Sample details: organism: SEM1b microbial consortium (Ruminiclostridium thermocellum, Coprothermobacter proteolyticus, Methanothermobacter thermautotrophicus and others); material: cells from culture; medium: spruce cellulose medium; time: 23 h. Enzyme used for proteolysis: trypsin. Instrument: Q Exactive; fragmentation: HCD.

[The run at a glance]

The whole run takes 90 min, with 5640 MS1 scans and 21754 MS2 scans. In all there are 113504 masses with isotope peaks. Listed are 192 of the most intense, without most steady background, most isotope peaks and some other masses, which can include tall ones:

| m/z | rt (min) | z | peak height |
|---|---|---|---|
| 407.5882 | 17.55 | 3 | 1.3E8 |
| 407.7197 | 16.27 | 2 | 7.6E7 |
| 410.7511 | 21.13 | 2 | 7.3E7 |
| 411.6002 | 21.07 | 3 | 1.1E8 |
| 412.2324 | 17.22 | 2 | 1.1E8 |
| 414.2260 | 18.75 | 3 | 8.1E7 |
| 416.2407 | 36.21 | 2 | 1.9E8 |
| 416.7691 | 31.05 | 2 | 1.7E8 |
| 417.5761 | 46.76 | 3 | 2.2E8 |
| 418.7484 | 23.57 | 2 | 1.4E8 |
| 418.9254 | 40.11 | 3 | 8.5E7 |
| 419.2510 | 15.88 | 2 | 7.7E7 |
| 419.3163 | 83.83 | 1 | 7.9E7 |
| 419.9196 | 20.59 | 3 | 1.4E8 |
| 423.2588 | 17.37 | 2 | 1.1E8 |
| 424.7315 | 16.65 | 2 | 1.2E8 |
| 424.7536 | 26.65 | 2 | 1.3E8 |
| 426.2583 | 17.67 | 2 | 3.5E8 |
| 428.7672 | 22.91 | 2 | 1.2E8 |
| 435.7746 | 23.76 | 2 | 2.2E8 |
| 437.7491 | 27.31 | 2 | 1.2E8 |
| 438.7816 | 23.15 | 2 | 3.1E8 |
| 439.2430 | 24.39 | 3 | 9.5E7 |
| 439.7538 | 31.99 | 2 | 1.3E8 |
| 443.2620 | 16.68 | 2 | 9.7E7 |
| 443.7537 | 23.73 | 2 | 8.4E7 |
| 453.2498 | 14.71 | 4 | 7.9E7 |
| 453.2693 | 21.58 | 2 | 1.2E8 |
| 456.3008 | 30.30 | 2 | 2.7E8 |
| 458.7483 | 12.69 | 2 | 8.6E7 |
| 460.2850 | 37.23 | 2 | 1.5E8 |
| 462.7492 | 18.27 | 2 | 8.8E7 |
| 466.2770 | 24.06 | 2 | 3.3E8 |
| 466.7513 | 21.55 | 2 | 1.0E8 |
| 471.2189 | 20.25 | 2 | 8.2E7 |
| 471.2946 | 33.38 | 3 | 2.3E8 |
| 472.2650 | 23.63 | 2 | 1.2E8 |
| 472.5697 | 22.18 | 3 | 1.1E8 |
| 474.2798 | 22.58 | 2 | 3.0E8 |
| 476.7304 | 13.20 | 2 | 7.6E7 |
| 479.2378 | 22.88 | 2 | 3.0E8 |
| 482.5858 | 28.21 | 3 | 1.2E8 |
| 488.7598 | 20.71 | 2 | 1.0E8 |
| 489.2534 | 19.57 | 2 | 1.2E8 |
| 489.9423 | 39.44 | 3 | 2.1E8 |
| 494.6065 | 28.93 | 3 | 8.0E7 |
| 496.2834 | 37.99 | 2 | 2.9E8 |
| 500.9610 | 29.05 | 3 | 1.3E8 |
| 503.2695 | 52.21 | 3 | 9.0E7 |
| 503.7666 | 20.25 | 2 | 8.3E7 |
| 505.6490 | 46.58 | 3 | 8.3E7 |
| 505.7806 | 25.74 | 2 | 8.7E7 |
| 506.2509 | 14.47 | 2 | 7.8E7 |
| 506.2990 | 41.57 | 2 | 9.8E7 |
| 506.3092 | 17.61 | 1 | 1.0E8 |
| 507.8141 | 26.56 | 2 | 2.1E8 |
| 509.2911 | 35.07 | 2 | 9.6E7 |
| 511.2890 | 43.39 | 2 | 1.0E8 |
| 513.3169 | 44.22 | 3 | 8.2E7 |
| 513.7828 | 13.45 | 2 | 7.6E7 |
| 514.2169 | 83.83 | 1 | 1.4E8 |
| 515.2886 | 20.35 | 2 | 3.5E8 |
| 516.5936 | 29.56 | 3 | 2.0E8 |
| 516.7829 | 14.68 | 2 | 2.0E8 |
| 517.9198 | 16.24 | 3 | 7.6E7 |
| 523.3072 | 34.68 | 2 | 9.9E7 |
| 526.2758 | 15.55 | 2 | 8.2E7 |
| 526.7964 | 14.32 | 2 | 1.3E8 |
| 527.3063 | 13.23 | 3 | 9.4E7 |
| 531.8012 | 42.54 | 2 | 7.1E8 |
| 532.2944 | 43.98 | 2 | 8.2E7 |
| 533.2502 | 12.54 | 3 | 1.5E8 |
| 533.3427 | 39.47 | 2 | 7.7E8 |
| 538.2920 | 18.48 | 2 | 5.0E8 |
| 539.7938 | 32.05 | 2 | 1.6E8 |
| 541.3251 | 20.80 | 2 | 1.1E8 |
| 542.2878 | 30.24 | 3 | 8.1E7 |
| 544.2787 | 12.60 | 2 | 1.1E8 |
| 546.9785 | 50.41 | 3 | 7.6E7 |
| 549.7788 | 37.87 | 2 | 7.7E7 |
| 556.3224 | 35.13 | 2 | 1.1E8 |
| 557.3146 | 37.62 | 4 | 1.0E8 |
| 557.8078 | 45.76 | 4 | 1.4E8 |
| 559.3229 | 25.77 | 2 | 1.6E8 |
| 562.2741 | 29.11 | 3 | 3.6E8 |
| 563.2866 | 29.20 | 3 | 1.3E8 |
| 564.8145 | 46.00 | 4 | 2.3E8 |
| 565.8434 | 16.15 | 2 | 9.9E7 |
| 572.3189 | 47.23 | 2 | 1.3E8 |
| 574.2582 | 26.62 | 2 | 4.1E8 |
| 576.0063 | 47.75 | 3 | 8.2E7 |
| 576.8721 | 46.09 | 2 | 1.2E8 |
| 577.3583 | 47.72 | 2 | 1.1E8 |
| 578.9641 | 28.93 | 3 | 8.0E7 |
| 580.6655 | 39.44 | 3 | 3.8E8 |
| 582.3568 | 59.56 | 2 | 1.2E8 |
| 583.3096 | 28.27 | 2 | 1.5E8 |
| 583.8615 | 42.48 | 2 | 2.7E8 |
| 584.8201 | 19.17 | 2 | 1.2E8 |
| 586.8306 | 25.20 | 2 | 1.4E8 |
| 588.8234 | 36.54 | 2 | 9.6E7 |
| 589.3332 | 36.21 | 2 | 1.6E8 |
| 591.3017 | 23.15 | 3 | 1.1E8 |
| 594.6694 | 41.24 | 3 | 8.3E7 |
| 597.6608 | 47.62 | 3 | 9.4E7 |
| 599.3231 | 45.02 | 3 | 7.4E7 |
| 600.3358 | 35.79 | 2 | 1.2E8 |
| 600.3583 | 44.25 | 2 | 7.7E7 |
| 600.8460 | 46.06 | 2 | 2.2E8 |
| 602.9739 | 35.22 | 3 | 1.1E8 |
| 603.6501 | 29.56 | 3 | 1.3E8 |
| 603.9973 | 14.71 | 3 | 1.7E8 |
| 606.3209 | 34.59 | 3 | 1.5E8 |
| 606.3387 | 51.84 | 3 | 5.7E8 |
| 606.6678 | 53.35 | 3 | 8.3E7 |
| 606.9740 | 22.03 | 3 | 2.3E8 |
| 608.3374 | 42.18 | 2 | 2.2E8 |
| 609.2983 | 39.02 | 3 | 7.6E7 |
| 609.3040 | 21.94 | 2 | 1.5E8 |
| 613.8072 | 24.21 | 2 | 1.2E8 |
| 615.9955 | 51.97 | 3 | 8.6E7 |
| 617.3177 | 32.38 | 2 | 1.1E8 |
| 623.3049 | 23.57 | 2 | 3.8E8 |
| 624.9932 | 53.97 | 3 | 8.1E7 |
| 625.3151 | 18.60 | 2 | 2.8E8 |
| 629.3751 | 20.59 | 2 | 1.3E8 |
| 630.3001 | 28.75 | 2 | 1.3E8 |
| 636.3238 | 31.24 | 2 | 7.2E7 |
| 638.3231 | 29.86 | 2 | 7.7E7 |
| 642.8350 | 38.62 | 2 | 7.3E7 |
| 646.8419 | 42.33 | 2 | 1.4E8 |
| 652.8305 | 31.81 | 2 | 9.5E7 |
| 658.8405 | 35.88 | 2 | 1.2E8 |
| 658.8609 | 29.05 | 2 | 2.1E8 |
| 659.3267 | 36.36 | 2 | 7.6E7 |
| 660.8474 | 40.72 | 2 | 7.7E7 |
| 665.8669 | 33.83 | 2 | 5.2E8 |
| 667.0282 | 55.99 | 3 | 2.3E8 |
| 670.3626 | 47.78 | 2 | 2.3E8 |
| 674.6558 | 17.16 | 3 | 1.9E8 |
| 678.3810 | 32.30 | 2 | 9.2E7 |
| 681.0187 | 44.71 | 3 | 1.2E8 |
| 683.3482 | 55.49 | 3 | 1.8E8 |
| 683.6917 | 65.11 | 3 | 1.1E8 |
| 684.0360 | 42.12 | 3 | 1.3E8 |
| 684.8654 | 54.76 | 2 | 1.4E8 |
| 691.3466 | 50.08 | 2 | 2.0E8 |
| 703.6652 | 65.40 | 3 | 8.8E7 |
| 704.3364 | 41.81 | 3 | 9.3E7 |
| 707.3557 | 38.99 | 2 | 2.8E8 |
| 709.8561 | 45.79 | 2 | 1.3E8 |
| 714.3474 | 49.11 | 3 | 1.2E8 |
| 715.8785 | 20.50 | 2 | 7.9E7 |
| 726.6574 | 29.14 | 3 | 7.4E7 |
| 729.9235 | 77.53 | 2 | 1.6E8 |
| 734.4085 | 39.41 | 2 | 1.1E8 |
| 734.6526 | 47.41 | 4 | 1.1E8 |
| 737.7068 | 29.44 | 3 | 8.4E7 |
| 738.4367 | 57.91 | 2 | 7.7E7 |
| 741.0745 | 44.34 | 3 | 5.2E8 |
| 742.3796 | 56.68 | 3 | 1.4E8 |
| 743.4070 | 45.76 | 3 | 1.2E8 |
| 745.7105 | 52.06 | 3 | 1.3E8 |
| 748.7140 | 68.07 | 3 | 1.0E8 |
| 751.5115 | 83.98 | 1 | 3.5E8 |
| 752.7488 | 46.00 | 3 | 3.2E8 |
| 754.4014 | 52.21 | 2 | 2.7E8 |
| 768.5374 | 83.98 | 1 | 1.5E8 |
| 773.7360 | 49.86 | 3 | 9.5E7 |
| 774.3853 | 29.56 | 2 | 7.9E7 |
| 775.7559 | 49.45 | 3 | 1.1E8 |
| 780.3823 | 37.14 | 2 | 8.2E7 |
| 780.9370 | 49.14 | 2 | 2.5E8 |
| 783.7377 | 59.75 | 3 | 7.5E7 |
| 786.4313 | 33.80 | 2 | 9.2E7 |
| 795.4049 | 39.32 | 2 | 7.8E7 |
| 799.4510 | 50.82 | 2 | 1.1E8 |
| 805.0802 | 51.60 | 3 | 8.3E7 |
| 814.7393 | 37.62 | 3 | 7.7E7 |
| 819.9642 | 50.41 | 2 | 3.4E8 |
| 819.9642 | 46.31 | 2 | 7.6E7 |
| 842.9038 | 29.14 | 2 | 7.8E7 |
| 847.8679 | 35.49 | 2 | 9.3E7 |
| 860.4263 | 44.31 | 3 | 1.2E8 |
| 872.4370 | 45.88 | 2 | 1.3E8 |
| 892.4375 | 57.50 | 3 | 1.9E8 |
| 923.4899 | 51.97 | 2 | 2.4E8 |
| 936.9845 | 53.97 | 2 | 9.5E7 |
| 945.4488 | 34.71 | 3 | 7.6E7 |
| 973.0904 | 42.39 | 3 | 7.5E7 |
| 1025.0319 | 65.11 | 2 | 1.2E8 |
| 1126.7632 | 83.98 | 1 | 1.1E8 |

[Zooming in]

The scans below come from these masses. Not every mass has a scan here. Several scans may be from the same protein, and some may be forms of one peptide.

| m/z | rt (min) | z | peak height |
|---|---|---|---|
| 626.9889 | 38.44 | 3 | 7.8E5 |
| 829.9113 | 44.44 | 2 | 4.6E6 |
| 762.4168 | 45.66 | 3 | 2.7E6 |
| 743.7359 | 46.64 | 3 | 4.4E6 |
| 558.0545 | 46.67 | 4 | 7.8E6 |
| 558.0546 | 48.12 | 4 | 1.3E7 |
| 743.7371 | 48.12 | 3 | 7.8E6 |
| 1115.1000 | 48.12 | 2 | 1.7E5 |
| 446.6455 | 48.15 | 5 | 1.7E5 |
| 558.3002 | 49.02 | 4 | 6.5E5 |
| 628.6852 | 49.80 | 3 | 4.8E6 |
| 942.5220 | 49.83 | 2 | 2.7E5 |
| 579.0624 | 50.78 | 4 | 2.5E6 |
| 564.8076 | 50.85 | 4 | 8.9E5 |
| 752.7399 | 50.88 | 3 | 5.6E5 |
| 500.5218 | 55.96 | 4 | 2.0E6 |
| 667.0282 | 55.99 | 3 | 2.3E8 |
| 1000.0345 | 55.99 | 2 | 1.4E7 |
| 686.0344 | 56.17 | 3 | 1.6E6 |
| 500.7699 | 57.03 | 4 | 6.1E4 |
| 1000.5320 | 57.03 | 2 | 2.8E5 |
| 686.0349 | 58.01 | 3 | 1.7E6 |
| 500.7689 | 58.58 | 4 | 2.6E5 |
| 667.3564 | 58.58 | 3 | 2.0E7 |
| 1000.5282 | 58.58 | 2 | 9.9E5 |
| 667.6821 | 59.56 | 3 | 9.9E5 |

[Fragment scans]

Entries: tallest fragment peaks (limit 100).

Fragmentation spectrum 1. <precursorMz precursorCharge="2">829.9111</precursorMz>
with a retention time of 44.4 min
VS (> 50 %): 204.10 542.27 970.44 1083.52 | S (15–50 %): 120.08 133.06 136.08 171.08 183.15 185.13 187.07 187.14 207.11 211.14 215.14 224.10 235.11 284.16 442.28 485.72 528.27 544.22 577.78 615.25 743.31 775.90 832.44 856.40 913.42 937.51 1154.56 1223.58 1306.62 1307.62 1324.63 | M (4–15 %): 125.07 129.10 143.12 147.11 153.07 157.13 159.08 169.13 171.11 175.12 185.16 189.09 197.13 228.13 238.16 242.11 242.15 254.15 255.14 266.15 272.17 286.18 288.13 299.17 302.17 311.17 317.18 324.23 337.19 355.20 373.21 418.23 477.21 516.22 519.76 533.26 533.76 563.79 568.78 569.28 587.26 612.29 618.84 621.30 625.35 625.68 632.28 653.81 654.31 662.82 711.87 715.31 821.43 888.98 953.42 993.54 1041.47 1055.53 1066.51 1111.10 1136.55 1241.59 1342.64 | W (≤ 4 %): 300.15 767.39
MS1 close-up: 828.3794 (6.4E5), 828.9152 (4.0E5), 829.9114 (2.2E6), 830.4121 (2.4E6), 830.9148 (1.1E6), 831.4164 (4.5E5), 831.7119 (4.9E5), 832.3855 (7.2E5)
Candidate: DSFGHAQLGGLASTLAN
Probability: 0.99
Identified fragments:
y1+ 133.06
y2+ 204.10
y3+ 317.18
y4+ 418.23
b5+ 544.22
b6+ 615.25
b7+ 743.31
b8+ 856.40
b9+ 913.42
b10+ 970.44
b10++ 485.72
b11+ 1083.52
b11++ 542.27
b12+ 1154.56
b12++ 577.78
b13+ 1241.59
b13++ 621.30
b14+ 1342.64
y2-NH3+ 187.07
y3-H2O+ 299.17
y3-NH3+ 300.15
b10-NH3+ 953.42
b10-NH3++ 477.21
b11-H2O++ 533.26
b12-H2O+ 1136.55
b12-H2O++ 568.78
b13-H2O+ 1223.58
b13-H2O++ 612.29
b14-H2O+ 1324.63
b14-H2O++ 662.82
a5+ 516.22
a6+ 587.26
a7+ 715.31
a11+ 1055.53
LG-CO internal 143.12
LA-CO internal 157.13
AS internal 159.08
ST-H2O internal 171.08
LG internal 171.11
LA internal 185.13
TL-CO internal 187.14
ST internal 189.09
TL-H2O internal 197.13
SF-CO internal 207.11
TL internal 215.14
LGG internal 228.13
SF internal 235.11
QL internal 242.15
STL-H2O internal 284.16
TLA internal 286.18
STL internal 302.17
LAST internal 373.21
immonium F 120.08
b11-H2O++ isotope 533.76
b12-H2O++ isotope 569.28

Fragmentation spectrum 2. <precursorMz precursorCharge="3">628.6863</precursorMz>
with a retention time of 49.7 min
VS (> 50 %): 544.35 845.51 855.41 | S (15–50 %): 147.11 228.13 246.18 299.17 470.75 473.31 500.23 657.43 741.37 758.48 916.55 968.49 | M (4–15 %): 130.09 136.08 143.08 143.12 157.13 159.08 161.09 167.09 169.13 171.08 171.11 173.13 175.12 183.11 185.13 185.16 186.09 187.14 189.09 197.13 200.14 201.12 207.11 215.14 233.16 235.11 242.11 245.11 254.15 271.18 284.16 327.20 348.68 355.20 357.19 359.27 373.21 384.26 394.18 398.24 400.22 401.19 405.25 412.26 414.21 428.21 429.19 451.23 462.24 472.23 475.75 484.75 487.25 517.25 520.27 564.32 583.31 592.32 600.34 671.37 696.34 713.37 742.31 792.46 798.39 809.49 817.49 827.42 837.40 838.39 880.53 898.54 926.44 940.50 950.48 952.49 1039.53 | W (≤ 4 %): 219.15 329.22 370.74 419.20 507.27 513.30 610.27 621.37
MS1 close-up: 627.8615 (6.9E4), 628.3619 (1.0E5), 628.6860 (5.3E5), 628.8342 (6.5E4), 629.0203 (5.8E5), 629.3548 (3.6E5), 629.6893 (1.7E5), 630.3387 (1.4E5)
Candidate: SFGHAQLGGLASTLANIVK
Probability: 0.99
Identified fragments:
y1+ 147.11
y2+ 246.18
y3+ 359.27
y4+ 473.31
y5+ 544.35
y6+ 657.43
y6++ 329.22
y7+ 758.48
y8+ 845.51
y9+ 916.55
b2+ 235.11
b4+ 429.19
b5+ 500.23
b7+ 741.37
b8+ 798.39
b9+ 855.41
b9++ 428.21
b10+ 968.49
b10++ 484.75
b11+ 1039.53
b11++ 520.27
y1-NH3+ 130.09
y7-H2O++ 370.74
y9-H2O+ 898.54
b6-H2O+ 610.27
b9-H2O+ 837.40
b9-NH3+ 838.39
b9-H2O++ 419.20
b10-H2O+ 950.48
b10-H2O++ 475.75
a2+ 207.11
a4+ 401.19
a5+ 472.23
a7+ 713.37
a9+ 827.42
a10+ 940.50
LG-CO internal 143.12
LA-CO internal 157.13
AS internal 159.08
ST-CO internal 161.09
ST-H2O internal 171.08
LG internal 171.11
LA internal 185.13
AN internal 186.09
TL-CO internal 187.14
ST internal 189.09
TL-H2O internal 197.13
NI-CO internal 200.14
TL internal 215.14
NI internal 228.13
QLG internal 299.17
NIV internal 327.20
LAST internal 373.21
GHAQ internal 394.18
ANIV internal 398.24
TLAN internal 400.22
LANI internal 412.26

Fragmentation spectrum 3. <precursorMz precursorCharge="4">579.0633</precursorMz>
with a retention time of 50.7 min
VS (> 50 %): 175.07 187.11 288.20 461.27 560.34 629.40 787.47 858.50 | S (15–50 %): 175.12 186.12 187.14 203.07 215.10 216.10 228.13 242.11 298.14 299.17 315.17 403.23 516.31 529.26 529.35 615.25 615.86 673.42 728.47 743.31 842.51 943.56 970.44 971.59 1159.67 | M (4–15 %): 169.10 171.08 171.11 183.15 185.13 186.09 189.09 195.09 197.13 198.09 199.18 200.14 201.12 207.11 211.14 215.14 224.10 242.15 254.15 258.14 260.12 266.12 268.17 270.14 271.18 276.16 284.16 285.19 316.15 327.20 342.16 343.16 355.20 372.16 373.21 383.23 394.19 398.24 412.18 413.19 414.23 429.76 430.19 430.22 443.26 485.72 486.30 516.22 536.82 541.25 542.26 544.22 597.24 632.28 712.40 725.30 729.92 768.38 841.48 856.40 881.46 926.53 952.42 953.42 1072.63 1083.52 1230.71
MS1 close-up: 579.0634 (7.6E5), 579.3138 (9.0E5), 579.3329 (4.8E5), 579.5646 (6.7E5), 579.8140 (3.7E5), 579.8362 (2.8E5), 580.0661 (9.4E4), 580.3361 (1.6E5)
Against scan 1, the neutral mass is about 654.42 Da heavier. The peaks in common include scan 1's b5+, b6+, b7+, b8+, b10+, b10++, b11+ and b11++. Moved by the same mass: that scan's y1+ to 787.47 (y6+ here), y2+ to 858.50 (y7+ here), y3+ to 971.59 (y8+ here), y4+ to 1072.63 (y9+ here).
Candidate: DSFGHAQLGGLASTLANIVK[+57.0215]EK
Probability: 0.80
Not ruled out: DSFGHAQLGGLASTLANIVKEK[+57.0215] - 0.05
Identified fragments (best match):
y2+ 276.16
y3+ 461.27
y4+ 560.34
y5+ 673.42
y6+ 787.47
y7+ 858.50
y7++ 429.76
y8+ 971.59
y8++ 486.30
y9+ 1072.63
y9++ 536.82
y10+ 1159.67
y11+ 1230.71
y11++ 615.86
b2+ 203.07
b5+ 544.22
b6+ 615.25
b7+ 743.31
b7++ 372.16
b8+ 856.40
b10+ 970.44
b10++ 485.72
b11+ 1083.52
b11++ 542.26
y2-H2O+ 258.14
y3-H2O+ 443.26
y7-NH3+ 841.48
b6-H2O+ 597.24
b7-H2O+ 725.30
b10-NH3+ 953.42
a2+ 175.07
a5+ 516.22
LGG internal 228.13
AST-H2O internal 242.11
GLA internal 242.15
AST internal 260.12
GHA internal 266.12
QLG internal 299.17
NIV internal 327.20
FGH internal 342.16
LAST internal 373.21
GHAQ internal 394.19
ANIV internal 398.24
FGHA internal 413.19
VK[+57.0215]E internal 414.23

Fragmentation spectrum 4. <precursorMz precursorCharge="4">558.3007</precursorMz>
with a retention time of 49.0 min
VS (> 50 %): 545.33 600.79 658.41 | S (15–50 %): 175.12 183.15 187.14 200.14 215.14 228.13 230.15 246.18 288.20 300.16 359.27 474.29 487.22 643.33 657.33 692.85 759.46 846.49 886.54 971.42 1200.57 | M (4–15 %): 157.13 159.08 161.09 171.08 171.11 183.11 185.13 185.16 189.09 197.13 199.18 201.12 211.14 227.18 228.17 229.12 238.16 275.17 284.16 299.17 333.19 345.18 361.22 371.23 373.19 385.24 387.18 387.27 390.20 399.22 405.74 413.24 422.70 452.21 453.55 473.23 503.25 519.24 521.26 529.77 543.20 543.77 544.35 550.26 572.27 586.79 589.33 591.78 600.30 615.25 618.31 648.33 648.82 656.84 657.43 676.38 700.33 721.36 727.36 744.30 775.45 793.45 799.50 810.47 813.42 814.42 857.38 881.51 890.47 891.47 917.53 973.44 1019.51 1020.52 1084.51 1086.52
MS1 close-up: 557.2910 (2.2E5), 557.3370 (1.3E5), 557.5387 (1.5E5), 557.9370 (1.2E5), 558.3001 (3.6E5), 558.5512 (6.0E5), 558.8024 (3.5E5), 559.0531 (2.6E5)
Candidate: TKDSFGHAQ[+0.9840]LGGLASTLAN[+0.9840]IVK
Probability: 0.99
Identified fragments:
y2+ 246.18
y3+ 359.27
y4+ 474.29
y5+ 545.33
y6+ 658.41
y7+ 759.46
y8+ 846.49
y9+ 917.53
b2+ 230.15
b3+ 345.18
b7++ 387.18
b8++ 422.70
b9+ 973.44
b9++ 487.22
b10+ 1086.52
b10++ 543.77
b11++ 572.27
b12+ 1200.57
b12++ 600.79
b13++ 657.33
b14++ 692.85
y2-H2O+ 228.17
y7-H2O++ 371.23
y18-NH3++ 891.47
b12-H2O++ 591.78
b13-H2O++ 648.33
b15-H2O++ 727.36
LA-CO internal 157.13
AS internal 159.08
ST-CO internal 161.09
ST-H2O internal 171.08
LG internal 171.11
LA internal 185.13
TL-CO internal 187.14
ST internal 189.09
TL-H2O internal 197.13
N[+0.9840]I-CO internal 201.12
TL internal 215.14
LGG internal 228.13
N[+0.9840]I internal 229.12
GGLA internal 299.17
Q[+0.9840]LG internal 300.16
AN[+0.9840]IV internal 399.22
LAN[+0.9840]I internal 413.24
b13-H2O++ isotope 648.82

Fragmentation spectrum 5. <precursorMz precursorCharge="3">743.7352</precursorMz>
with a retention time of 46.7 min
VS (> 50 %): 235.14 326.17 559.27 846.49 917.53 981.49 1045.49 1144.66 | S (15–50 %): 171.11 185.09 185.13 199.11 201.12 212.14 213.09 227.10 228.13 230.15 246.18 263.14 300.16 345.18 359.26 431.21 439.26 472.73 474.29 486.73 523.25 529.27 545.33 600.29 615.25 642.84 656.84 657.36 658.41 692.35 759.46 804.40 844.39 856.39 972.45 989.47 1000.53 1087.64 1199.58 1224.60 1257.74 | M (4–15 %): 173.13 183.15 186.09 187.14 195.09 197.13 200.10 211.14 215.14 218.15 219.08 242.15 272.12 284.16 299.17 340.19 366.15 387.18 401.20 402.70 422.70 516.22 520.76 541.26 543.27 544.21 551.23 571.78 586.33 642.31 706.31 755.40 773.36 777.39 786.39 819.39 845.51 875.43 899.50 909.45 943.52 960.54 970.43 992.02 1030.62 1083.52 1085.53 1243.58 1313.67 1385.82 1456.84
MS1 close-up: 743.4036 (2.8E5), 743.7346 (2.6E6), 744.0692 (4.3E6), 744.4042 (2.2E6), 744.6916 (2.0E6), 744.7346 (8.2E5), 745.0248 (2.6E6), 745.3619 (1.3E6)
Compared with scan 4, the neutral mass is about 0.99 Da lighter. Recurring here: that scan's y2+, y3+, y4+, y5+, y6+, y7+, y8+ and y9+. Moved by the same mass, divided by the ion's charge: scan 4's b9+ to 972.45, b9++ to 486.73, b10+ to 1085.53, b10++ to 543.27, b11++ to 571.78.
Candidate: TKDSFGHAQLGGLASTLAN[+0.9840]IVK
Probability: 0.99
Identified fragments:
y2+ 246.18
y3+ 359.26
y4+ 474.29
y5+ 545.33
y6+ 658.41
y7+ 759.46
y8+ 846.49
y9+ 917.53
y10+ 1030.62
y11+ 1087.64
y12+ 1144.66
y13+ 1257.74
y15+ 1456.84
y18++ 899.50
y20++ 1000.53
b2+ 230.15
b3+ 345.18
b7+ 773.36
b7++ 387.18
b8+ 844.39
b8++ 422.70
b9+ 972.45
b9++ 486.73
b10+ 1085.53
b10++ 543.27
b11++ 571.78
b12+ 1199.58
b12++ 600.29
b13++ 656.84
b14++ 692.35
b16++ 786.39
y20-NH3++ 992.02
b2-H2O+ 212.14
b16-H2O++ 777.39
LG internal 171.11
LA internal 185.13
TL-CO internal 187.14
GH internal 195.09
TL-H2O internal 197.13
AQ internal 200.10
TL internal 215.14
LGG internal 228.13
QL internal 242.15
QLG internal 299.17
LAN[+0.9840] internal 300.16
TLAN[+0.9840] internal 401.20

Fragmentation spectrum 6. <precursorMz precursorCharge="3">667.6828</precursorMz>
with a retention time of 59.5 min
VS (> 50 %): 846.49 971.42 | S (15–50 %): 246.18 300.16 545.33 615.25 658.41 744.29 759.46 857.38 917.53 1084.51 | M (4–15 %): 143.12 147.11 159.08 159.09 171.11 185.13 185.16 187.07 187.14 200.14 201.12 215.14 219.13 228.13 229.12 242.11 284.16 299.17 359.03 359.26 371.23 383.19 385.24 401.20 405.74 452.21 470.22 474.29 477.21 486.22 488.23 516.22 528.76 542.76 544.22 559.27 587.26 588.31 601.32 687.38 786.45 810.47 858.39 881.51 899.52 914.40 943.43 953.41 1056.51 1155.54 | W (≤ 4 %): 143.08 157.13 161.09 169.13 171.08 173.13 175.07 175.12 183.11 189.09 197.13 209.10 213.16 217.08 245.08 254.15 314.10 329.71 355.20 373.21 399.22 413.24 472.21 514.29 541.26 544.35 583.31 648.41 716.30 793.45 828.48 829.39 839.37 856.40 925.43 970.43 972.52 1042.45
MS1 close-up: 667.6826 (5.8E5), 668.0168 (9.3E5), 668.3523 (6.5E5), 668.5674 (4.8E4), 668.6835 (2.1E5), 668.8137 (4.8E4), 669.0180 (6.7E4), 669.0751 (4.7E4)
Compared with scan 5, this peptide measures about 228.16 Da lighter. Recurring here: that scan's y2+, y3+, y4+, y5+, y6+, y7+, y8+ and y9+. Moved by the same mass, divided by the ion's charge: scan 5's b9+ to 744.29 (b7+ here), b10+ to 857.38 (b8+ here), b12+ to 971.42 (b10+ here), b12++ to 486.22 (b10++ here), b13++ to 542.76 (b11++ here).
Candidate: DSFGHAQ[+0.9840]LGGLASTLAN[+0.9840]IVK
Probability: 0.99
Identified fragments:
y1+ 147.11
y2+ 246.18
y3+ 359.26
y4+ 474.29
y5+ 545.33
y6+ 658.41
y6++ 329.71
y7+ 759.46
y8+ 846.49
y9+ 917.53
b5+ 544.22
b6+ 615.25
b7+ 744.29
b8+ 857.38
b9+ 914.40
b10+ 971.42
b10++ 486.22
b11+ 1084.51
b11++ 542.76
b12+ 1155.54
y7-H2O++ 371.23
y8-H2O+ 828.48
y9-H2O+ 899.52
b8-H2O+ 839.37
b10-H2O+ 953.41
b10-H2O++ 477.21
a2+ 175.07
a5+ 516.22
a6+ 587.26
a7+ 716.30
a8+ 829.39
a10+ 943.43
a11+ 1056.51
LG-CO internal 143.12
LA-CO internal 157.13
AS internal 159.08
ST-CO internal 161.09
ST-H2O internal 171.08
LG internal 171.11
LA internal 185.13
IV-CO internal 185.16
AN[+0.9840] internal 187.07
TL-CO internal 187.14
ST internal 189.09
TL-H2O internal 197.13
N[+0.9840]I-CO internal 201.12
HA internal 209.10
IV internal 213.16
TL internal 215.14
LGG internal 228.13
N[+0.9840]I internal 229.12
GGLA internal 299.17
Q[+0.9840]LG internal 300.16
LAST internal 373.21
AN[+0.9840]IV internal 399.22
TLAN[+0.9840] internal 401.20
LAN[+0.9840]I internal 413.24

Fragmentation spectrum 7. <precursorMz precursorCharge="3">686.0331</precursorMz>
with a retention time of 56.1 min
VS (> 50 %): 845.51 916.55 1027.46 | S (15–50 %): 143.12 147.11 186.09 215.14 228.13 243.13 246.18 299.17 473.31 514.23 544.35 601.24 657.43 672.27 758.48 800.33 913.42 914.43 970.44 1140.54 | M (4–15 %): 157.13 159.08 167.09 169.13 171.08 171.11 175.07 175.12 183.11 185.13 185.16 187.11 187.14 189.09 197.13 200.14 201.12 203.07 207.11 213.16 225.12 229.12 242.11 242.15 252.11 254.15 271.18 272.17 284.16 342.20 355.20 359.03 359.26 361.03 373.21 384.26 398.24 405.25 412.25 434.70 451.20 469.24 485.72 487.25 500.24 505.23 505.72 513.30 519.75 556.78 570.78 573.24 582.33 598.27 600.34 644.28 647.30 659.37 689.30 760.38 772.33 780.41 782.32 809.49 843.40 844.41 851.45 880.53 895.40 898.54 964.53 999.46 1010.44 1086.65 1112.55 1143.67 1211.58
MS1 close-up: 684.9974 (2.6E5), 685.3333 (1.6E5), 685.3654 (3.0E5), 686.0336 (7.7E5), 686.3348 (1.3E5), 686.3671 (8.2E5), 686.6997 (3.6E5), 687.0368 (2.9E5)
Compared with scan 6, the neutral mass is about 55.05 Da heavier. Recurring here: scan 6's y1+, y2+ and y3+.
Candidate: DSFGH[+57.0215]AQLGGLASTLANIVK
Probability: 0.70
Identified fragments:
y1+ 147.11
y2+ 246.18
y3+ 359.26
y4+ 473.31
y5+ 544.35
y6+ 657.43
y7+ 758.48
y8+ 845.51
y9+ 916.55
y11+ 1086.65
y12+ 1143.67
b2+ 203.07
b5+ 601.24
b6+ 672.27
b7+ 800.33
b8+ 913.42
b9+ 970.44
b9++ 485.72
b10+ 1027.46
b10++ 514.23
b11+ 1140.54
b11++ 570.78
b12+ 1211.58
y9-H2O+ 898.54
b7-H2O+ 782.32
b8-H2O+ 895.40
b10-NH3+ 1010.44
b10-H2O++ 505.23
b10-NH3++ 505.72
a2+ 175.07
a5+ 573.24
a6+ 644.28
a7+ 772.33
a10+ 999.46
a11+ 1112.55
LG-CO internal 143.12
LA-CO internal 157.13
AS internal 159.08
ST-H2O internal 171.08
LG internal 171.11
LA internal 185.13
IV-CO internal 185.16
AN internal 186.09
TL-CO internal 187.14
ST internal 189.09
TL-H2O internal 197.13
NI-CO internal 200.14
IV internal 213.16
TL internal 215.14
NI internal 228.13
QL internal 242.15
GH[+57.0215] internal 252.11
QLG internal 299.17
LAST internal 373.21
ANIV internal 398.24
LANI internal 412.25
GH[+57.0215]AQ internal 451.20

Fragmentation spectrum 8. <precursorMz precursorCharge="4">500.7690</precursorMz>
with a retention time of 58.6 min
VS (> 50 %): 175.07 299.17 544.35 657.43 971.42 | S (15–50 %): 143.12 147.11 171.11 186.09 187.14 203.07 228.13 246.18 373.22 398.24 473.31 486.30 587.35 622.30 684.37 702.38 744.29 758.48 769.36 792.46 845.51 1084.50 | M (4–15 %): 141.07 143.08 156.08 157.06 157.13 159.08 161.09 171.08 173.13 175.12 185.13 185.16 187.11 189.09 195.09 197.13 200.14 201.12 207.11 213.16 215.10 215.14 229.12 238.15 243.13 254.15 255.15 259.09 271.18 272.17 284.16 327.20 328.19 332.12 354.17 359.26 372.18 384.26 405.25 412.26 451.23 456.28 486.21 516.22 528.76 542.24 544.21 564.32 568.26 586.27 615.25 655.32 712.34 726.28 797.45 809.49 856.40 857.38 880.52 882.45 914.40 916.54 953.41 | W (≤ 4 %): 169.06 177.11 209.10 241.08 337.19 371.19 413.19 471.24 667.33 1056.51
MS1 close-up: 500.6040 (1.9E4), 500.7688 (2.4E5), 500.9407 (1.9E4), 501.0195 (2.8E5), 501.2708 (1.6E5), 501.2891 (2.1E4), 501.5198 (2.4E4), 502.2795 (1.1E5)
Compared with scan 6, this peptide measures about 0.98 Da lighter. The peaks in common include that scan's b8+, b9+, b10+, b10++, b11+, y1+, y2+ and y3+. Moved by the same mass: scan 6's y4+ to 473.31, y5+ to 544.35, y6+ to 657.43, y7+ to 758.48, y8+ to 845.51.
Candidate: DSFGHAQ[+0.9840]LGGLASTLANIVK
Probability: 0.99
Identified fragments:
y1+ 147.11
y2+ 246.18
y3+ 359.26
y4+ 473.31
y5+ 544.35
y6+ 657.43
y7+ 758.48
y8+ 845.51
y9+ 916.54
y16++ 797.45
b2+ 203.07
b5+ 544.21
b6+ 615.25
b7+ 744.29
b8+ 857.38
b9+ 914.40
b10+ 971.42
b10++ 486.21
b11+ 1084.50
y4-NH3+ 456.28
b3-H2O+ 332.12
b7-H2O+ 726.28
b10-H2O+ 953.41
a2+ 175.07
a5+ 516.22
a11+ 1056.51
AS-H2O internal 141.07
LG-CO internal 143.12
LA-CO internal 157.13
AS internal 159.08
ST-CO internal 161.09
ST-H2O internal 171.08
LG internal 171.11
LA internal 185.13
IV-CO internal 185.16
AN internal 186.09
TL-CO internal 187.14
ST internal 189.09
GH internal 195.09
TL-H2O internal 197.13
NI-CO internal 200.14
HA internal 209.10
IV internal 213.16
TL internal 215.14
NI internal 228.13
Q[+0.9840]L internal 243.13
LAN internal 299.17
NIV internal 327.20
AQ[+0.9840]LG internal 371.19
ANIV internal 398.24
LANI internal 412.26
FGHA internal 413.19
HAQ[+0.9840]L internal 451.23

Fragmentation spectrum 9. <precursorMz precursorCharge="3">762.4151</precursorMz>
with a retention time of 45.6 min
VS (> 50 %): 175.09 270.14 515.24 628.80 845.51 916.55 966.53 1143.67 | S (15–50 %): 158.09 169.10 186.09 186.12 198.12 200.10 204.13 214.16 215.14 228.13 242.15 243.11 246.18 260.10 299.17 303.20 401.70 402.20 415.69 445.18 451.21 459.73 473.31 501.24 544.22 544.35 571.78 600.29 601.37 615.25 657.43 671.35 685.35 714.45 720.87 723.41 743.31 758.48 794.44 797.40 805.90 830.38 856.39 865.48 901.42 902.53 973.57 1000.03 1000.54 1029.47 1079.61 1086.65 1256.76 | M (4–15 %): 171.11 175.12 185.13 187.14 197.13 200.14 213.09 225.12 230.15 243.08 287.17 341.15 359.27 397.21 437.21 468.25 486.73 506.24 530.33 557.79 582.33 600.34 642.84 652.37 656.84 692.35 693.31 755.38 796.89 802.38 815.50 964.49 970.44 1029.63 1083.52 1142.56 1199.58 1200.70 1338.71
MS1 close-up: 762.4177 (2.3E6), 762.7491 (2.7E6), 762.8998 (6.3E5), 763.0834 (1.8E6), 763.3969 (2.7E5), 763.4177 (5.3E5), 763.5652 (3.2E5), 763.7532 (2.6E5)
Compared with scan 5, the neutral mass is about 56.04 Da heavier. The peaks in common include that scan's y2+ and y3+. Moved by the same mass: that scan's y10+ to 1086.65 (y11+ here), y11+ to 1143.67 (y12+ here).
Candidate: TK[+57.0215]DSFGHAQLGGLASTLANIVK
Probability: 0.55
Not ruled out: [+57.0215]-TKDSFGHAQLGGLASTLANIVK - 0.15
Identified fragments (best match):
y2+ 246.18
y3+ 359.27
y4+ 473.31
y5+ 544.35
y6+ 657.43
y7+ 758.48
y8+ 845.51
y9+ 916.55
y10+ 1029.63
y11+ 1086.65
y12+ 1143.67
y13+ 1256.76
y20++ 1000.03
b2+ 287.17
b3+ 402.20
b7+ 830.38
b7++ 415.69
b8+ 901.42
b8++ 451.21
b9+ 1029.47
b9++ 515.24
b10+ 1142.56
b10++ 571.78
b11+ 1199.58
b11++ 600.29
b12++ 628.80
b13++ 685.35
b14++ 720.87
b2-NH3+ 270.14
b9-H2O++ 506.24
b15-H2O++ 755.38
b16-H2O++ 805.90
a7+ 802.38
AN-CO internal 158.09
LG internal 171.11
LA internal 185.13
AN internal 186.09
TL-CO internal 187.14
TL-H2O internal 197.13
AQ internal 200.10
NI-CO internal 200.14
QL-CO internal 214.16
TL internal 215.14
NI internal 228.13
QL internal 242.15
QLG internal 299.17
y20++ isotope 1000.54

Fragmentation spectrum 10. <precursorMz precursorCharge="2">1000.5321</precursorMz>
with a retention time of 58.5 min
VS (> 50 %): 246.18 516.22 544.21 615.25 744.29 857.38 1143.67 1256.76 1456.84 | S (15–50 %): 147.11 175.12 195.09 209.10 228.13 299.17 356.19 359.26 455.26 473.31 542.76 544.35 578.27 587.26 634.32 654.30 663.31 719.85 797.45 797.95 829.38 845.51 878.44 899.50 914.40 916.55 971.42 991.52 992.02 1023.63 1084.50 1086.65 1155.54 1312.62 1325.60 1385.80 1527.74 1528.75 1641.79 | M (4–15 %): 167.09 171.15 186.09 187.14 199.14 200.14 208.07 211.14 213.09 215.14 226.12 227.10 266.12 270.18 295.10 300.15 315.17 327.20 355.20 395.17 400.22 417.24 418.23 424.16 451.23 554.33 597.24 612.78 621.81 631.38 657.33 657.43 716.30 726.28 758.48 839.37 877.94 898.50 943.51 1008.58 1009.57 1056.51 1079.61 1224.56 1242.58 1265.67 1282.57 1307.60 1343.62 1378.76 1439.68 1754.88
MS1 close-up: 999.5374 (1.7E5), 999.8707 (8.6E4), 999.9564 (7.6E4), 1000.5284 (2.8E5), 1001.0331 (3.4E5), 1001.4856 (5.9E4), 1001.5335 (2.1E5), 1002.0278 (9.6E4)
The same neutral mass as scan 8, at another charge and at about the same time. Recurring here: scan 8's y3+, y4+, y5+, y6+, y7+, y8+, y9+ and y16++.
Candidate: DSFGHAQ[+0.9840]LGGLASTLANIVK
Probability: 0.99
Identified fragments:
y1+ 147.11
y2+ 246.18
y3+ 359.26
y4+ 473.31
y5+ 544.35
y6+ 657.43
y7+ 758.48
y8+ 845.51
y9+ 916.55
y11+ 1086.65
y12+ 1143.67
y13+ 1256.76
y14+ 1385.80
y15+ 1456.84
y16++ 797.45
y18++ 899.50
b5+ 544.21
b6+ 615.25
b7+ 744.29
b8+ 857.38
b9+ 914.40
b10+ 971.42
b11+ 1084.50
b11++ 542.76
b12+ 1155.54
b12++ 578.27
b13+ 1242.58
b14+ 1343.62
b16+ 1527.74
b17+ 1641.79
b18+ 1754.88
b18++ 877.94
b6-H2O+ 597.24
b7-H2O+ 726.28
b8-H2O+ 839.37
b13-H2O+ 1224.56
b13-H2O++ 612.78
b14-H2O+ 1325.60
b14-H2O++ 663.31
b15-NH3+ 1439.68
b15-H2O++ 719.85
a5+ 516.22
a6+ 587.26
a7+ 716.30
a8+ 829.38
a11+ 1056.51
precursor-H2O++ 991.52
precursor-NH3++ 992.02
GH-CO internal 167.09
AN internal 186.09
TL-CO internal 187.14
GH internal 195.09
NI-CO internal 200.14
HA internal 209.10
TL internal 215.14
NI internal 228.13
GHA internal 266.12
LAN internal 299.17
Q[+0.9840]LG internal 300.15
NIV internal 327.20
GHAQ[+0.9840] internal 395.17
TLAN internal 400.22
HAQ[+0.9840]L internal 451.23
y16++ isotope 797.95
b18++ isotope 878.44
b16+ isotope 1528.75

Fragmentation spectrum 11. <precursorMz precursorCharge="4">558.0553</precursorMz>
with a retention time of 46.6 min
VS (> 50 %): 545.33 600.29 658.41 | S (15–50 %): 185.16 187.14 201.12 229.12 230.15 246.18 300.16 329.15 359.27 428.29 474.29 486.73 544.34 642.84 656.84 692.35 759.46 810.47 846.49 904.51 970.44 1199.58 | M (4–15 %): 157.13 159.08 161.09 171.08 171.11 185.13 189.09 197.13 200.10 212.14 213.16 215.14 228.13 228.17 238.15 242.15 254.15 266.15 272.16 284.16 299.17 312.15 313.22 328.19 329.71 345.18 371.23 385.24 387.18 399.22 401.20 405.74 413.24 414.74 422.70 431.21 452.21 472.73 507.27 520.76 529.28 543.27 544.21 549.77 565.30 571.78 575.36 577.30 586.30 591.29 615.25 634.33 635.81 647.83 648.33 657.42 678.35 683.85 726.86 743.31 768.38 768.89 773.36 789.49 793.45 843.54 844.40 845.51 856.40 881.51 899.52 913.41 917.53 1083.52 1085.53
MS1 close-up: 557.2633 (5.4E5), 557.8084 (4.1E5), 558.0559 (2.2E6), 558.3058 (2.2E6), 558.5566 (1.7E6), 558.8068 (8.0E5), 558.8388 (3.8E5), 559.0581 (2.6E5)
Same neutral mass as scan 5, at another charge and at about the same time. Shared peaks include that scan's y2+, y3+, y4+, y5+, y6+, y7+, y8+ and y9+.
Candidate: TKDSFGHAQLGGLASTLAN[+0.9840]IVK
Probability: 0.99
Identified fragments:
y2+ 246.18
y3+ 359.27
y4+ 474.29
y5+ 545.33
y6+ 658.41
y6++ 329.71
y7+ 759.46
y8+ 846.49
y9+ 917.53
b2+ 230.15
b3+ 345.18
b7+ 773.36
b7++ 387.18
b8+ 844.40
b8++ 422.70
b9++ 486.73
b10+ 1085.53
b10++ 543.27
b11++ 571.78
b12+ 1199.58
b12++ 600.29
b13++ 656.84
b14++ 692.35
y2-H2O+ 228.17
y7-H2O++ 371.23
y8-H2O++ 414.74
y9-H2O+ 899.52
b2-H2O+ 212.14
b12-H2O++ 591.29
b13-H2O++ 647.83
b13-NH3++ 648.33
b14-NH3++ 683.85
b15-H2O++ 726.86
LA-CO internal 157.13
AS internal 159.08
ST-CO internal 161.09
ST-H2O internal 171.08
LG internal 171.11
LA internal 185.13
IV-CO internal 185.16
TL-CO internal 187.14
ST internal 189.09
TL-H2O internal 197.13
AQ internal 200.10
N[+0.9840]I-CO internal 201.12
IV internal 213.16
TL internal 215.14
LGG internal 228.13
N[+0.9840]I internal 229.12
QL internal 242.15
LAS-H2O internal 254.15
LAS internal 272.16
QLG internal 299.17
LAN[+0.9840] internal 300.16
N[+0.9840]IV internal 328.19
AN[+0.9840]IV internal 399.22
TLAN[+0.9840] internal 401.20
LAN[+0.9840]I internal 413.24

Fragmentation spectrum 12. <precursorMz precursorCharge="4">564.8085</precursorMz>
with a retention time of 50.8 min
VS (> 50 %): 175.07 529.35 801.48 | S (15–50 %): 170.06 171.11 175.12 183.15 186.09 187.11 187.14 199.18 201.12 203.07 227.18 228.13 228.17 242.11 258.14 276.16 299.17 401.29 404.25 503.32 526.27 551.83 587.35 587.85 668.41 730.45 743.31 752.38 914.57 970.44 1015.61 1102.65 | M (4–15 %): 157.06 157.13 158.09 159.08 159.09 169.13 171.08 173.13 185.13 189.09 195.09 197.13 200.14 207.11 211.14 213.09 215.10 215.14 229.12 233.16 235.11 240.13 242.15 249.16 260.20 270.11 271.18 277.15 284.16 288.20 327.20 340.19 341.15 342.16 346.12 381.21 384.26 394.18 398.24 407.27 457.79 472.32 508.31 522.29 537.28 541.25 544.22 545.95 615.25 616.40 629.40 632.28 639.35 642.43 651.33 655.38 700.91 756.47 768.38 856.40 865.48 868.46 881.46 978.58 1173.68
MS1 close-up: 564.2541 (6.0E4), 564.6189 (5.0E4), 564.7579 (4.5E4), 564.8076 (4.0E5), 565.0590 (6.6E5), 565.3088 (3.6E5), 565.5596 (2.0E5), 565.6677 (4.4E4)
Against scan 1, the neutral mass is about 597.40 Da heavier. The peaks in common include that scan's b5+, b6+, b7+ and b10+. Shifted by that mass: scan 1's y1+ to 730.45 (y6+ here), y2+ to 801.48 (y7+ here), y3+ to 914.57 (y8+ here), y4+ to 1015.61 (y9+ here).
Candidate: DSFGHAQLGGLASTLANIVKEK
Probability: 0.99
Identified fragments:
y2+ 276.16
y3+ 404.25
y4+ 503.32
y5+ 616.40
y6+ 730.45
y7+ 801.48
y8+ 914.57
y8++ 457.79
y9+ 1015.61
y9++ 508.31
y10+ 1102.65
y10++ 551.83
y11+ 1173.68
y11++ 587.35
y14++ 700.91
b2+ 203.07
b5+ 544.22
b6+ 615.25
b7+ 743.31
b10+ 970.44
y2-H2O+ 258.14
a2+ 175.07
LGG internal 228.13
GLA internal 242.15
QLG internal 299.17
NIV internal 327.20
FGH internal 342.16
GHAQ internal 394.18
ANIV internal 398.24
y11++ isotope 587.85

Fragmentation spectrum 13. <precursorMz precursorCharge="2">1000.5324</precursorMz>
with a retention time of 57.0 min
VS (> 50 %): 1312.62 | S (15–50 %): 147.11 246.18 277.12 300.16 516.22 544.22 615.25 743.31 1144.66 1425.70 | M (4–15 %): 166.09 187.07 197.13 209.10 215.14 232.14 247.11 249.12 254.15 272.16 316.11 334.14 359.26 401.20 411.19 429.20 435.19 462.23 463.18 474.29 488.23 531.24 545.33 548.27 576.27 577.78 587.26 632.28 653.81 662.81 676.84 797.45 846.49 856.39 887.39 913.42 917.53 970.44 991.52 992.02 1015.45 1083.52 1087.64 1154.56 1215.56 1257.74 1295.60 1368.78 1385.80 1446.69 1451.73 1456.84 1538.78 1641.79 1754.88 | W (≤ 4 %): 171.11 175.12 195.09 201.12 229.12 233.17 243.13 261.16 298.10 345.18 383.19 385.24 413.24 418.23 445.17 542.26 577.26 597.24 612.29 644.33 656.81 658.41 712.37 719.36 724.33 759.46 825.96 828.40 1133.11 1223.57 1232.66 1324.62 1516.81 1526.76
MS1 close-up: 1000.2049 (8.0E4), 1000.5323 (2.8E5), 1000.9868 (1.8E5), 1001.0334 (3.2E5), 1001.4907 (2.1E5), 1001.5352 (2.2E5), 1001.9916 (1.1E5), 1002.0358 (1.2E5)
Same precursor as scan 10, but 2 min earlier. A modification may sit on another residue here, which would move the fragments between the two sites. The peaks in common include that scan's b17+, b18+, y1+, y2+, y3+, y14+, y15+ and y16++.
Candidate: DSFGHAQLGGLASTLAN[+0.9840]IVK
Probability: 0.99
Identified fragments:
y1+ 147.11
y2+ 246.18
y3+ 359.26
y4+ 474.29
y5+ 545.33
y6+ 658.41
y7+ 759.46
y8+ 846.49
y9+ 917.53
y11+ 1087.64
y12+ 1144.66
y13+ 1257.74
y14+ 1385.80
y15+ 1456.84
y16++ 797.45
y17++ 825.96
b5+ 544.22
b6+ 615.25
b7+ 743.31
b8+ 856.39
b9+ 913.42
b10+ 970.44
b11+ 1083.52
b11++ 542.26
b12+ 1154.56
b12++ 577.78
b16+ 1526.76
b17+ 1641.79
b18+ 1754.88
y14-NH3+ 1368.78
b6-H2O+ 597.24
b13-H2O+ 1223.57
b13-H2O++ 612.29
b14-H2O+ 1324.62
b14-H2O++ 662.81
b15-H2O++ 719.36
a5+ 516.22
a6+ 587.26
a8+ 828.40
precursor-H2O++ 991.52
precursor-NH3++ 992.02
LG internal 171.11
AN[+0.9840] internal 187.07
GH internal 195.09
TL-H2O internal 197.13
N[+0.9840]I-CO internal 201.12
HA internal 209.10
TL internal 215.14
N[+0.9840]I internal 229.12
LAS-H2O internal 254.15
LAS internal 272.16
LAN[+0.9840] internal 300.16
TLAN[+0.9840] internal 401.20
LAN[+0.9840]I internal 413.24

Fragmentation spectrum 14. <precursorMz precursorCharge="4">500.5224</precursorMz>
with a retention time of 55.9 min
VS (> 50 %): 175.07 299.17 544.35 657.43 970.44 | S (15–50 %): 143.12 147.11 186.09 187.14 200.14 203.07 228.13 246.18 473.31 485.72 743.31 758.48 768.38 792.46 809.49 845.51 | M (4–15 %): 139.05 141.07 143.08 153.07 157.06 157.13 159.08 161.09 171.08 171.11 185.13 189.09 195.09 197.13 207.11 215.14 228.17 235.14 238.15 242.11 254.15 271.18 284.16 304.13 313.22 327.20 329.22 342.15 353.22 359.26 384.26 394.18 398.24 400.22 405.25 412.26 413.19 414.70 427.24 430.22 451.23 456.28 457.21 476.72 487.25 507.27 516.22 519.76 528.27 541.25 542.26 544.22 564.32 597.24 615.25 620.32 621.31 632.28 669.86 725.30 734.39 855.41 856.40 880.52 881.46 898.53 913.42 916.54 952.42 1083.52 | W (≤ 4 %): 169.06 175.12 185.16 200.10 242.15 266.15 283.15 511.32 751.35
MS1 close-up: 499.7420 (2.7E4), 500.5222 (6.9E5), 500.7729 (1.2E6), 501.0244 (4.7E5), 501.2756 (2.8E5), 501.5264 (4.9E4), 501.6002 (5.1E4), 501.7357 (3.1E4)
Compared with scan 8, this peptide measures about 0.99 Da lighter. Shared peaks include that scan's y2+, y3+, y4+, y5+, y6+, y7+, y8+ and y9+. Shifted by that mass, divided by the ion's charge: that scan's b7+ to 743.31, b8+ to 856.40, b9+ to 913.42, b10+ to 970.44, b10++ to 485.72.
Candidate: DSFGHAQLGGLASTLANIVK
Probability: 0.99
Identified fragments:
y1+ 147.11
y2+ 246.18
y3+ 359.26
y4+ 473.31
y5+ 544.35
y6+ 657.43
y6++ 329.22
y7+ 758.48
y8+ 845.51
y9+ 916.54
b2+ 203.07
b5+ 544.22
b6+ 615.25
b7+ 743.31
b8+ 856.40
b9+ 913.42
b9++ 457.21
b10+ 970.44
b10++ 485.72
b11+ 1083.52
b11++ 542.26
y2-H2O+ 228.17
y4-NH3+ 456.28
y9-H2O+ 898.53
b6-H2O+ 597.24
b7-H2O+ 725.30
b10-H2O+ 952.42
b10-H2O++ 476.72
a2+ 175.07
a5+ 516.22
AS-H2O internal 141.07
LG-CO internal 143.12
LA-CO internal 157.13
AS internal 159.08
ST-CO internal 161.09
ST-H2O internal 171.08
LG internal 171.11
LA internal 185.13
AN internal 186.09
TL-CO internal 187.14
ST internal 189.09
GH internal 195.09
TL-H2O internal 197.13
AQ internal 200.10
NI-CO internal 200.14
TL internal 215.14
NI internal 228.13
QL internal 242.15
QLG internal 299.17
NIV internal 327.20
FGH internal 342.15
GHAQ internal 394.18
ANIV internal 398.24
TLAN internal 400.22
LANI internal 412.26
FGHA internal 413.19

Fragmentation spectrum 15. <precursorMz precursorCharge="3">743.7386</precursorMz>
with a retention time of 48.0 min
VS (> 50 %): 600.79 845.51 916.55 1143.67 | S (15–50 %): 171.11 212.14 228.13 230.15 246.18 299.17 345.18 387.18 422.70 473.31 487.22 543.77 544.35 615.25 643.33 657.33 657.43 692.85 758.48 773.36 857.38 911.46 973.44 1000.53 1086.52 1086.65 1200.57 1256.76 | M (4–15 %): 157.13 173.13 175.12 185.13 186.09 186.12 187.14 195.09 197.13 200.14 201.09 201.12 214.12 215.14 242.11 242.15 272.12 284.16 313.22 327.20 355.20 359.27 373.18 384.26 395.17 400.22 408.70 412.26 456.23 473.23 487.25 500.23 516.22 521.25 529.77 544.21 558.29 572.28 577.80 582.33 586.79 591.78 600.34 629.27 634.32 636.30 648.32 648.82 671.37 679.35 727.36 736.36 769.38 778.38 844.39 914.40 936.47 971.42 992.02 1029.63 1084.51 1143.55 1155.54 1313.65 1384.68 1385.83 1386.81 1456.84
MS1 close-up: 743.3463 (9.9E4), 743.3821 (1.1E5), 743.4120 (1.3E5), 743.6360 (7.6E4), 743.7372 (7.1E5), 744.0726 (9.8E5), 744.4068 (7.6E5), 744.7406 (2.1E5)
Same neutral mass as scan 11, at another charge. A modification may sit on another residue here, which would move the fragments between the two sites. Shared peaks include scan 11's b2+, b3+, b7+, b7++, b8+, b8++, y2+ and y3+.
Candidate: TKDSFGHAQ[+0.9840]LGGLASTLANIVK
Probability: 0.99
Identified fragments:
y2+ 246.18
y3+ 359.27
y4+ 473.31
y5+ 544.35
y6+ 657.43
y7+ 758.48
y8+ 845.51
y9+ 916.55
y10+ 1029.63
y11+ 1086.65
y12+ 1143.67
y13+ 1256.76
y15+ 1456.84
y20++ 1000.53
b2+ 230.15
b3+ 345.18
b6+ 636.30
b7+ 773.36
b7++ 387.18
b8+ 844.39
b8++ 422.70
b9+ 973.44
b9++ 487.22
b10+ 1086.52
b10++ 543.77
b11+ 1143.55
b11++ 572.28
b12+ 1200.57
b12++ 600.79
b13+ 1313.65
b13++ 657.33
b14+ 1384.68
b14++ 692.85
b15++ 736.36
y20-NH3++ 992.02
b2-H2O+ 212.14
b12-H2O++ 591.78
b13-H2O++ 648.32
b15-H2O++ 727.36
LA-CO internal 157.13
LG internal 171.11
LA internal 185.13
AN internal 186.09
TL-CO internal 187.14
GH internal 195.09
TL-H2O internal 197.13
NI-CO internal 200.14
AQ[+0.9840] internal 201.09
TL internal 215.14
NI internal 228.13
GLA internal 242.15
LAN internal 299.17
NIV internal 327.20
GHAQ[+0.9840] internal 395.17
TLAN internal 400.22
LANI internal 412.26
b13-H2O++ isotope 648.82

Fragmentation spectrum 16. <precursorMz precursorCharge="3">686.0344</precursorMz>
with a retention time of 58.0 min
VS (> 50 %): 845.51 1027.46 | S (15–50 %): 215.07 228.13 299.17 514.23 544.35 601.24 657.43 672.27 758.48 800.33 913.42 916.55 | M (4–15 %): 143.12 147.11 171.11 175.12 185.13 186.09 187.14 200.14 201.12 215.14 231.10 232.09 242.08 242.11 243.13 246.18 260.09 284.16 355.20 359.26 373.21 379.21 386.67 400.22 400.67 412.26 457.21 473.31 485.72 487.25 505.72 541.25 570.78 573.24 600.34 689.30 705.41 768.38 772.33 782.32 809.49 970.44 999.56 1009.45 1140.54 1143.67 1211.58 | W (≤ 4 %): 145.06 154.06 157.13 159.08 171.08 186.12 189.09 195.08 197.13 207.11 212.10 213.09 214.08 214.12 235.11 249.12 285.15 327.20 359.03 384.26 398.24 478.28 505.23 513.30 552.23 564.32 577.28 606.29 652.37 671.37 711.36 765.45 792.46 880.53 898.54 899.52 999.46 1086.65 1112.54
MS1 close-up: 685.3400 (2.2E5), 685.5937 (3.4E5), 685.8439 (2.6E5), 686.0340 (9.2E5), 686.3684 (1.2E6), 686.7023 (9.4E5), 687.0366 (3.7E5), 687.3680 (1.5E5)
Relative to scan 14, the neutral mass is about 57.02 Da heavier. Recurring here: that scan's y2+, y3+, y4+, y5+, y6+, y7+, y8+ and y9+. Moved by the same mass: that scan's b2+ to 260.09, b5+ to 601.24, b6+ to 672.27, b7+ to 800.33, b8+ to 913.42.
Candidate: [+57.0215]-DSFGHAQLGGLASTLANIVK
Probability: 0.65
Not ruled out: D[+57.0215]SFGHAQLGGLASTLANIVK - 0.05
Identified fragments (best match):
y1+ 147.11
y2+ 246.18
y3+ 359.26
y4+ 473.31
y5+ 544.35
y6+ 657.43
y7+ 758.48
y8+ 845.51
y9+ 916.55
y11+ 1086.65
y12+ 1143.67
b2+ 260.09
b5+ 601.24
b6+ 672.27
b7+ 800.33
b7++ 400.67
b8+ 913.42
b8++ 457.21
b9+ 970.44
b9++ 485.72
b10+ 1027.46
b10++ 514.23
b11+ 1140.54
b11++ 570.78
b12+ 1211.58
b12++ 606.29
y9-H2O+ 898.54
y9-NH3+ 899.52
b2-H2O+ 242.08
b7-H2O+ 782.32
b10-H2O+ 1009.45
b10-H2O++ 505.23
b10-NH3++ 505.72
a1+ 145.06
a2+ 232.09
a5+ 573.24
a7+ 772.33
a10+ 999.46
a11+ 1112.54
LG-CO internal 143.12
LA-CO internal 157.13
AS internal 159.08
ST-H2O internal 171.08
LG internal 171.11
LA internal 185.13
AN internal 186.09
TL-CO internal 187.14
ST internal 189.09
TL-H2O internal 197.13
NI-CO internal 200.14
SF-CO internal 207.11
TL internal 215.14
NI internal 228.13
SF internal 235.11
QLG internal 299.17
NIV internal 327.20
LAST internal 373.21
ANIV internal 398.24
TLAN internal 400.22
LANI internal 412.26

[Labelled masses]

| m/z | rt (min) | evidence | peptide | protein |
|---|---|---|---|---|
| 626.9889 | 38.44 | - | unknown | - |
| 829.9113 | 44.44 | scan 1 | DSFGHAQLGGLASTLAN | pfp |
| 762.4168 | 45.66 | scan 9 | TK[+57.0215]DSFGHAQLGGLASTLANIVK (uncertain) | pfp, if the peptide is right |
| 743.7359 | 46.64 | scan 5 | TKDSFGHAQLGGLASTLAN[+0.9840]IVK | pfp |
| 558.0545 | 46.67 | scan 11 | TKDSFGHAQLGGLASTLAN[+0.9840]IVK | pfp |
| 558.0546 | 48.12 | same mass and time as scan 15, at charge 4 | TKDSFGHAQ[+0.9840]LGGLASTLANIVK | pfp |
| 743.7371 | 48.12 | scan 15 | TKDSFGHAQ[+0.9840]LGGLASTLANIVK | pfp |
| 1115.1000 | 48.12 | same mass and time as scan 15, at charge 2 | TKDSFGHAQ[+0.9840]LGGLASTLANIVK | pfp |
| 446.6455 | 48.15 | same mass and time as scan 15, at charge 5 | TKDSFGHAQ[+0.9840]LGGLASTLANIVK | pfp |
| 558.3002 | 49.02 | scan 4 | TKDSFGHAQ[+0.9840]LGGLASTLAN[+0.9840]IVK | pfp |
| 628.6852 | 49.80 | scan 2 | SFGHAQLGGLASTLANIVK | pfp |
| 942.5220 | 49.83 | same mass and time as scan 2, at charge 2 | SFGHAQLGGLASTLANIVK | pfp |
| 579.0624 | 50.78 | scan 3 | DSFGHAQLGGLASTLANIVK[+57.0215]EK (site uncertain) | pfp |
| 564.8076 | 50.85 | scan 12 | DSFGHAQLGGLASTLANIVKEK | pfp |
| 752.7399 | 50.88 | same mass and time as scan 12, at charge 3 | DSFGHAQLGGLASTLANIVKEK | pfp |
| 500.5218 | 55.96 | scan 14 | DSFGHAQLGGLASTLANIVK | pfp |
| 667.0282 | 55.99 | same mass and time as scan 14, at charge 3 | DSFGHAQLGGLASTLANIVK | pfp |
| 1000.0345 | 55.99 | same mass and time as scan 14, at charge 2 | DSFGHAQLGGLASTLANIVK | pfp |
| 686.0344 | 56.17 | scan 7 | DSFGH[+57.0215]AQLGGLASTLANIVK (uncertain) | pfp, if the peptide is right |
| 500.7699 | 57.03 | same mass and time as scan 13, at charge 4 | DSFGHAQLGGLASTLAN[+0.9840]IVK | pfp |
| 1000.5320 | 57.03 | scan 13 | DSFGHAQLGGLASTLAN[+0.9840]IVK | pfp |
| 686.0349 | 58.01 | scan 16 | [+57.0215]-DSFGHAQLGGLASTLANIVK (uncertain) | pfp, if the peptide is right |
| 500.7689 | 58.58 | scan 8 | DSFGHAQ[+0.9840]LGGLASTLANIVK | pfp |
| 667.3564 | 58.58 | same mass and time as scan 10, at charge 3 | DSFGHAQ[+0.9840]LGGLASTLANIVK | pfp |
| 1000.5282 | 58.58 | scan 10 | DSFGHAQ[+0.9840]LGGLASTLANIVK | pfp |
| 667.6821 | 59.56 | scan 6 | DSFGHAQ[+0.9840]LGGLASTLAN[+0.9840]IVK | pfp |

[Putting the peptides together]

- Scans 1, 2, 3, 4, 5, 6, 8, 10, 11, 12, 13, 14 and 15: 5 peptides of Pyrophosphate--fructose 6-phosphate 1-phosphotransferase (pfp, A3DCA6, Acetivibrio thermocellus). These scans cover residues 265-288 of its 415 residues. Scans 7, 9 and 16 may belong here too.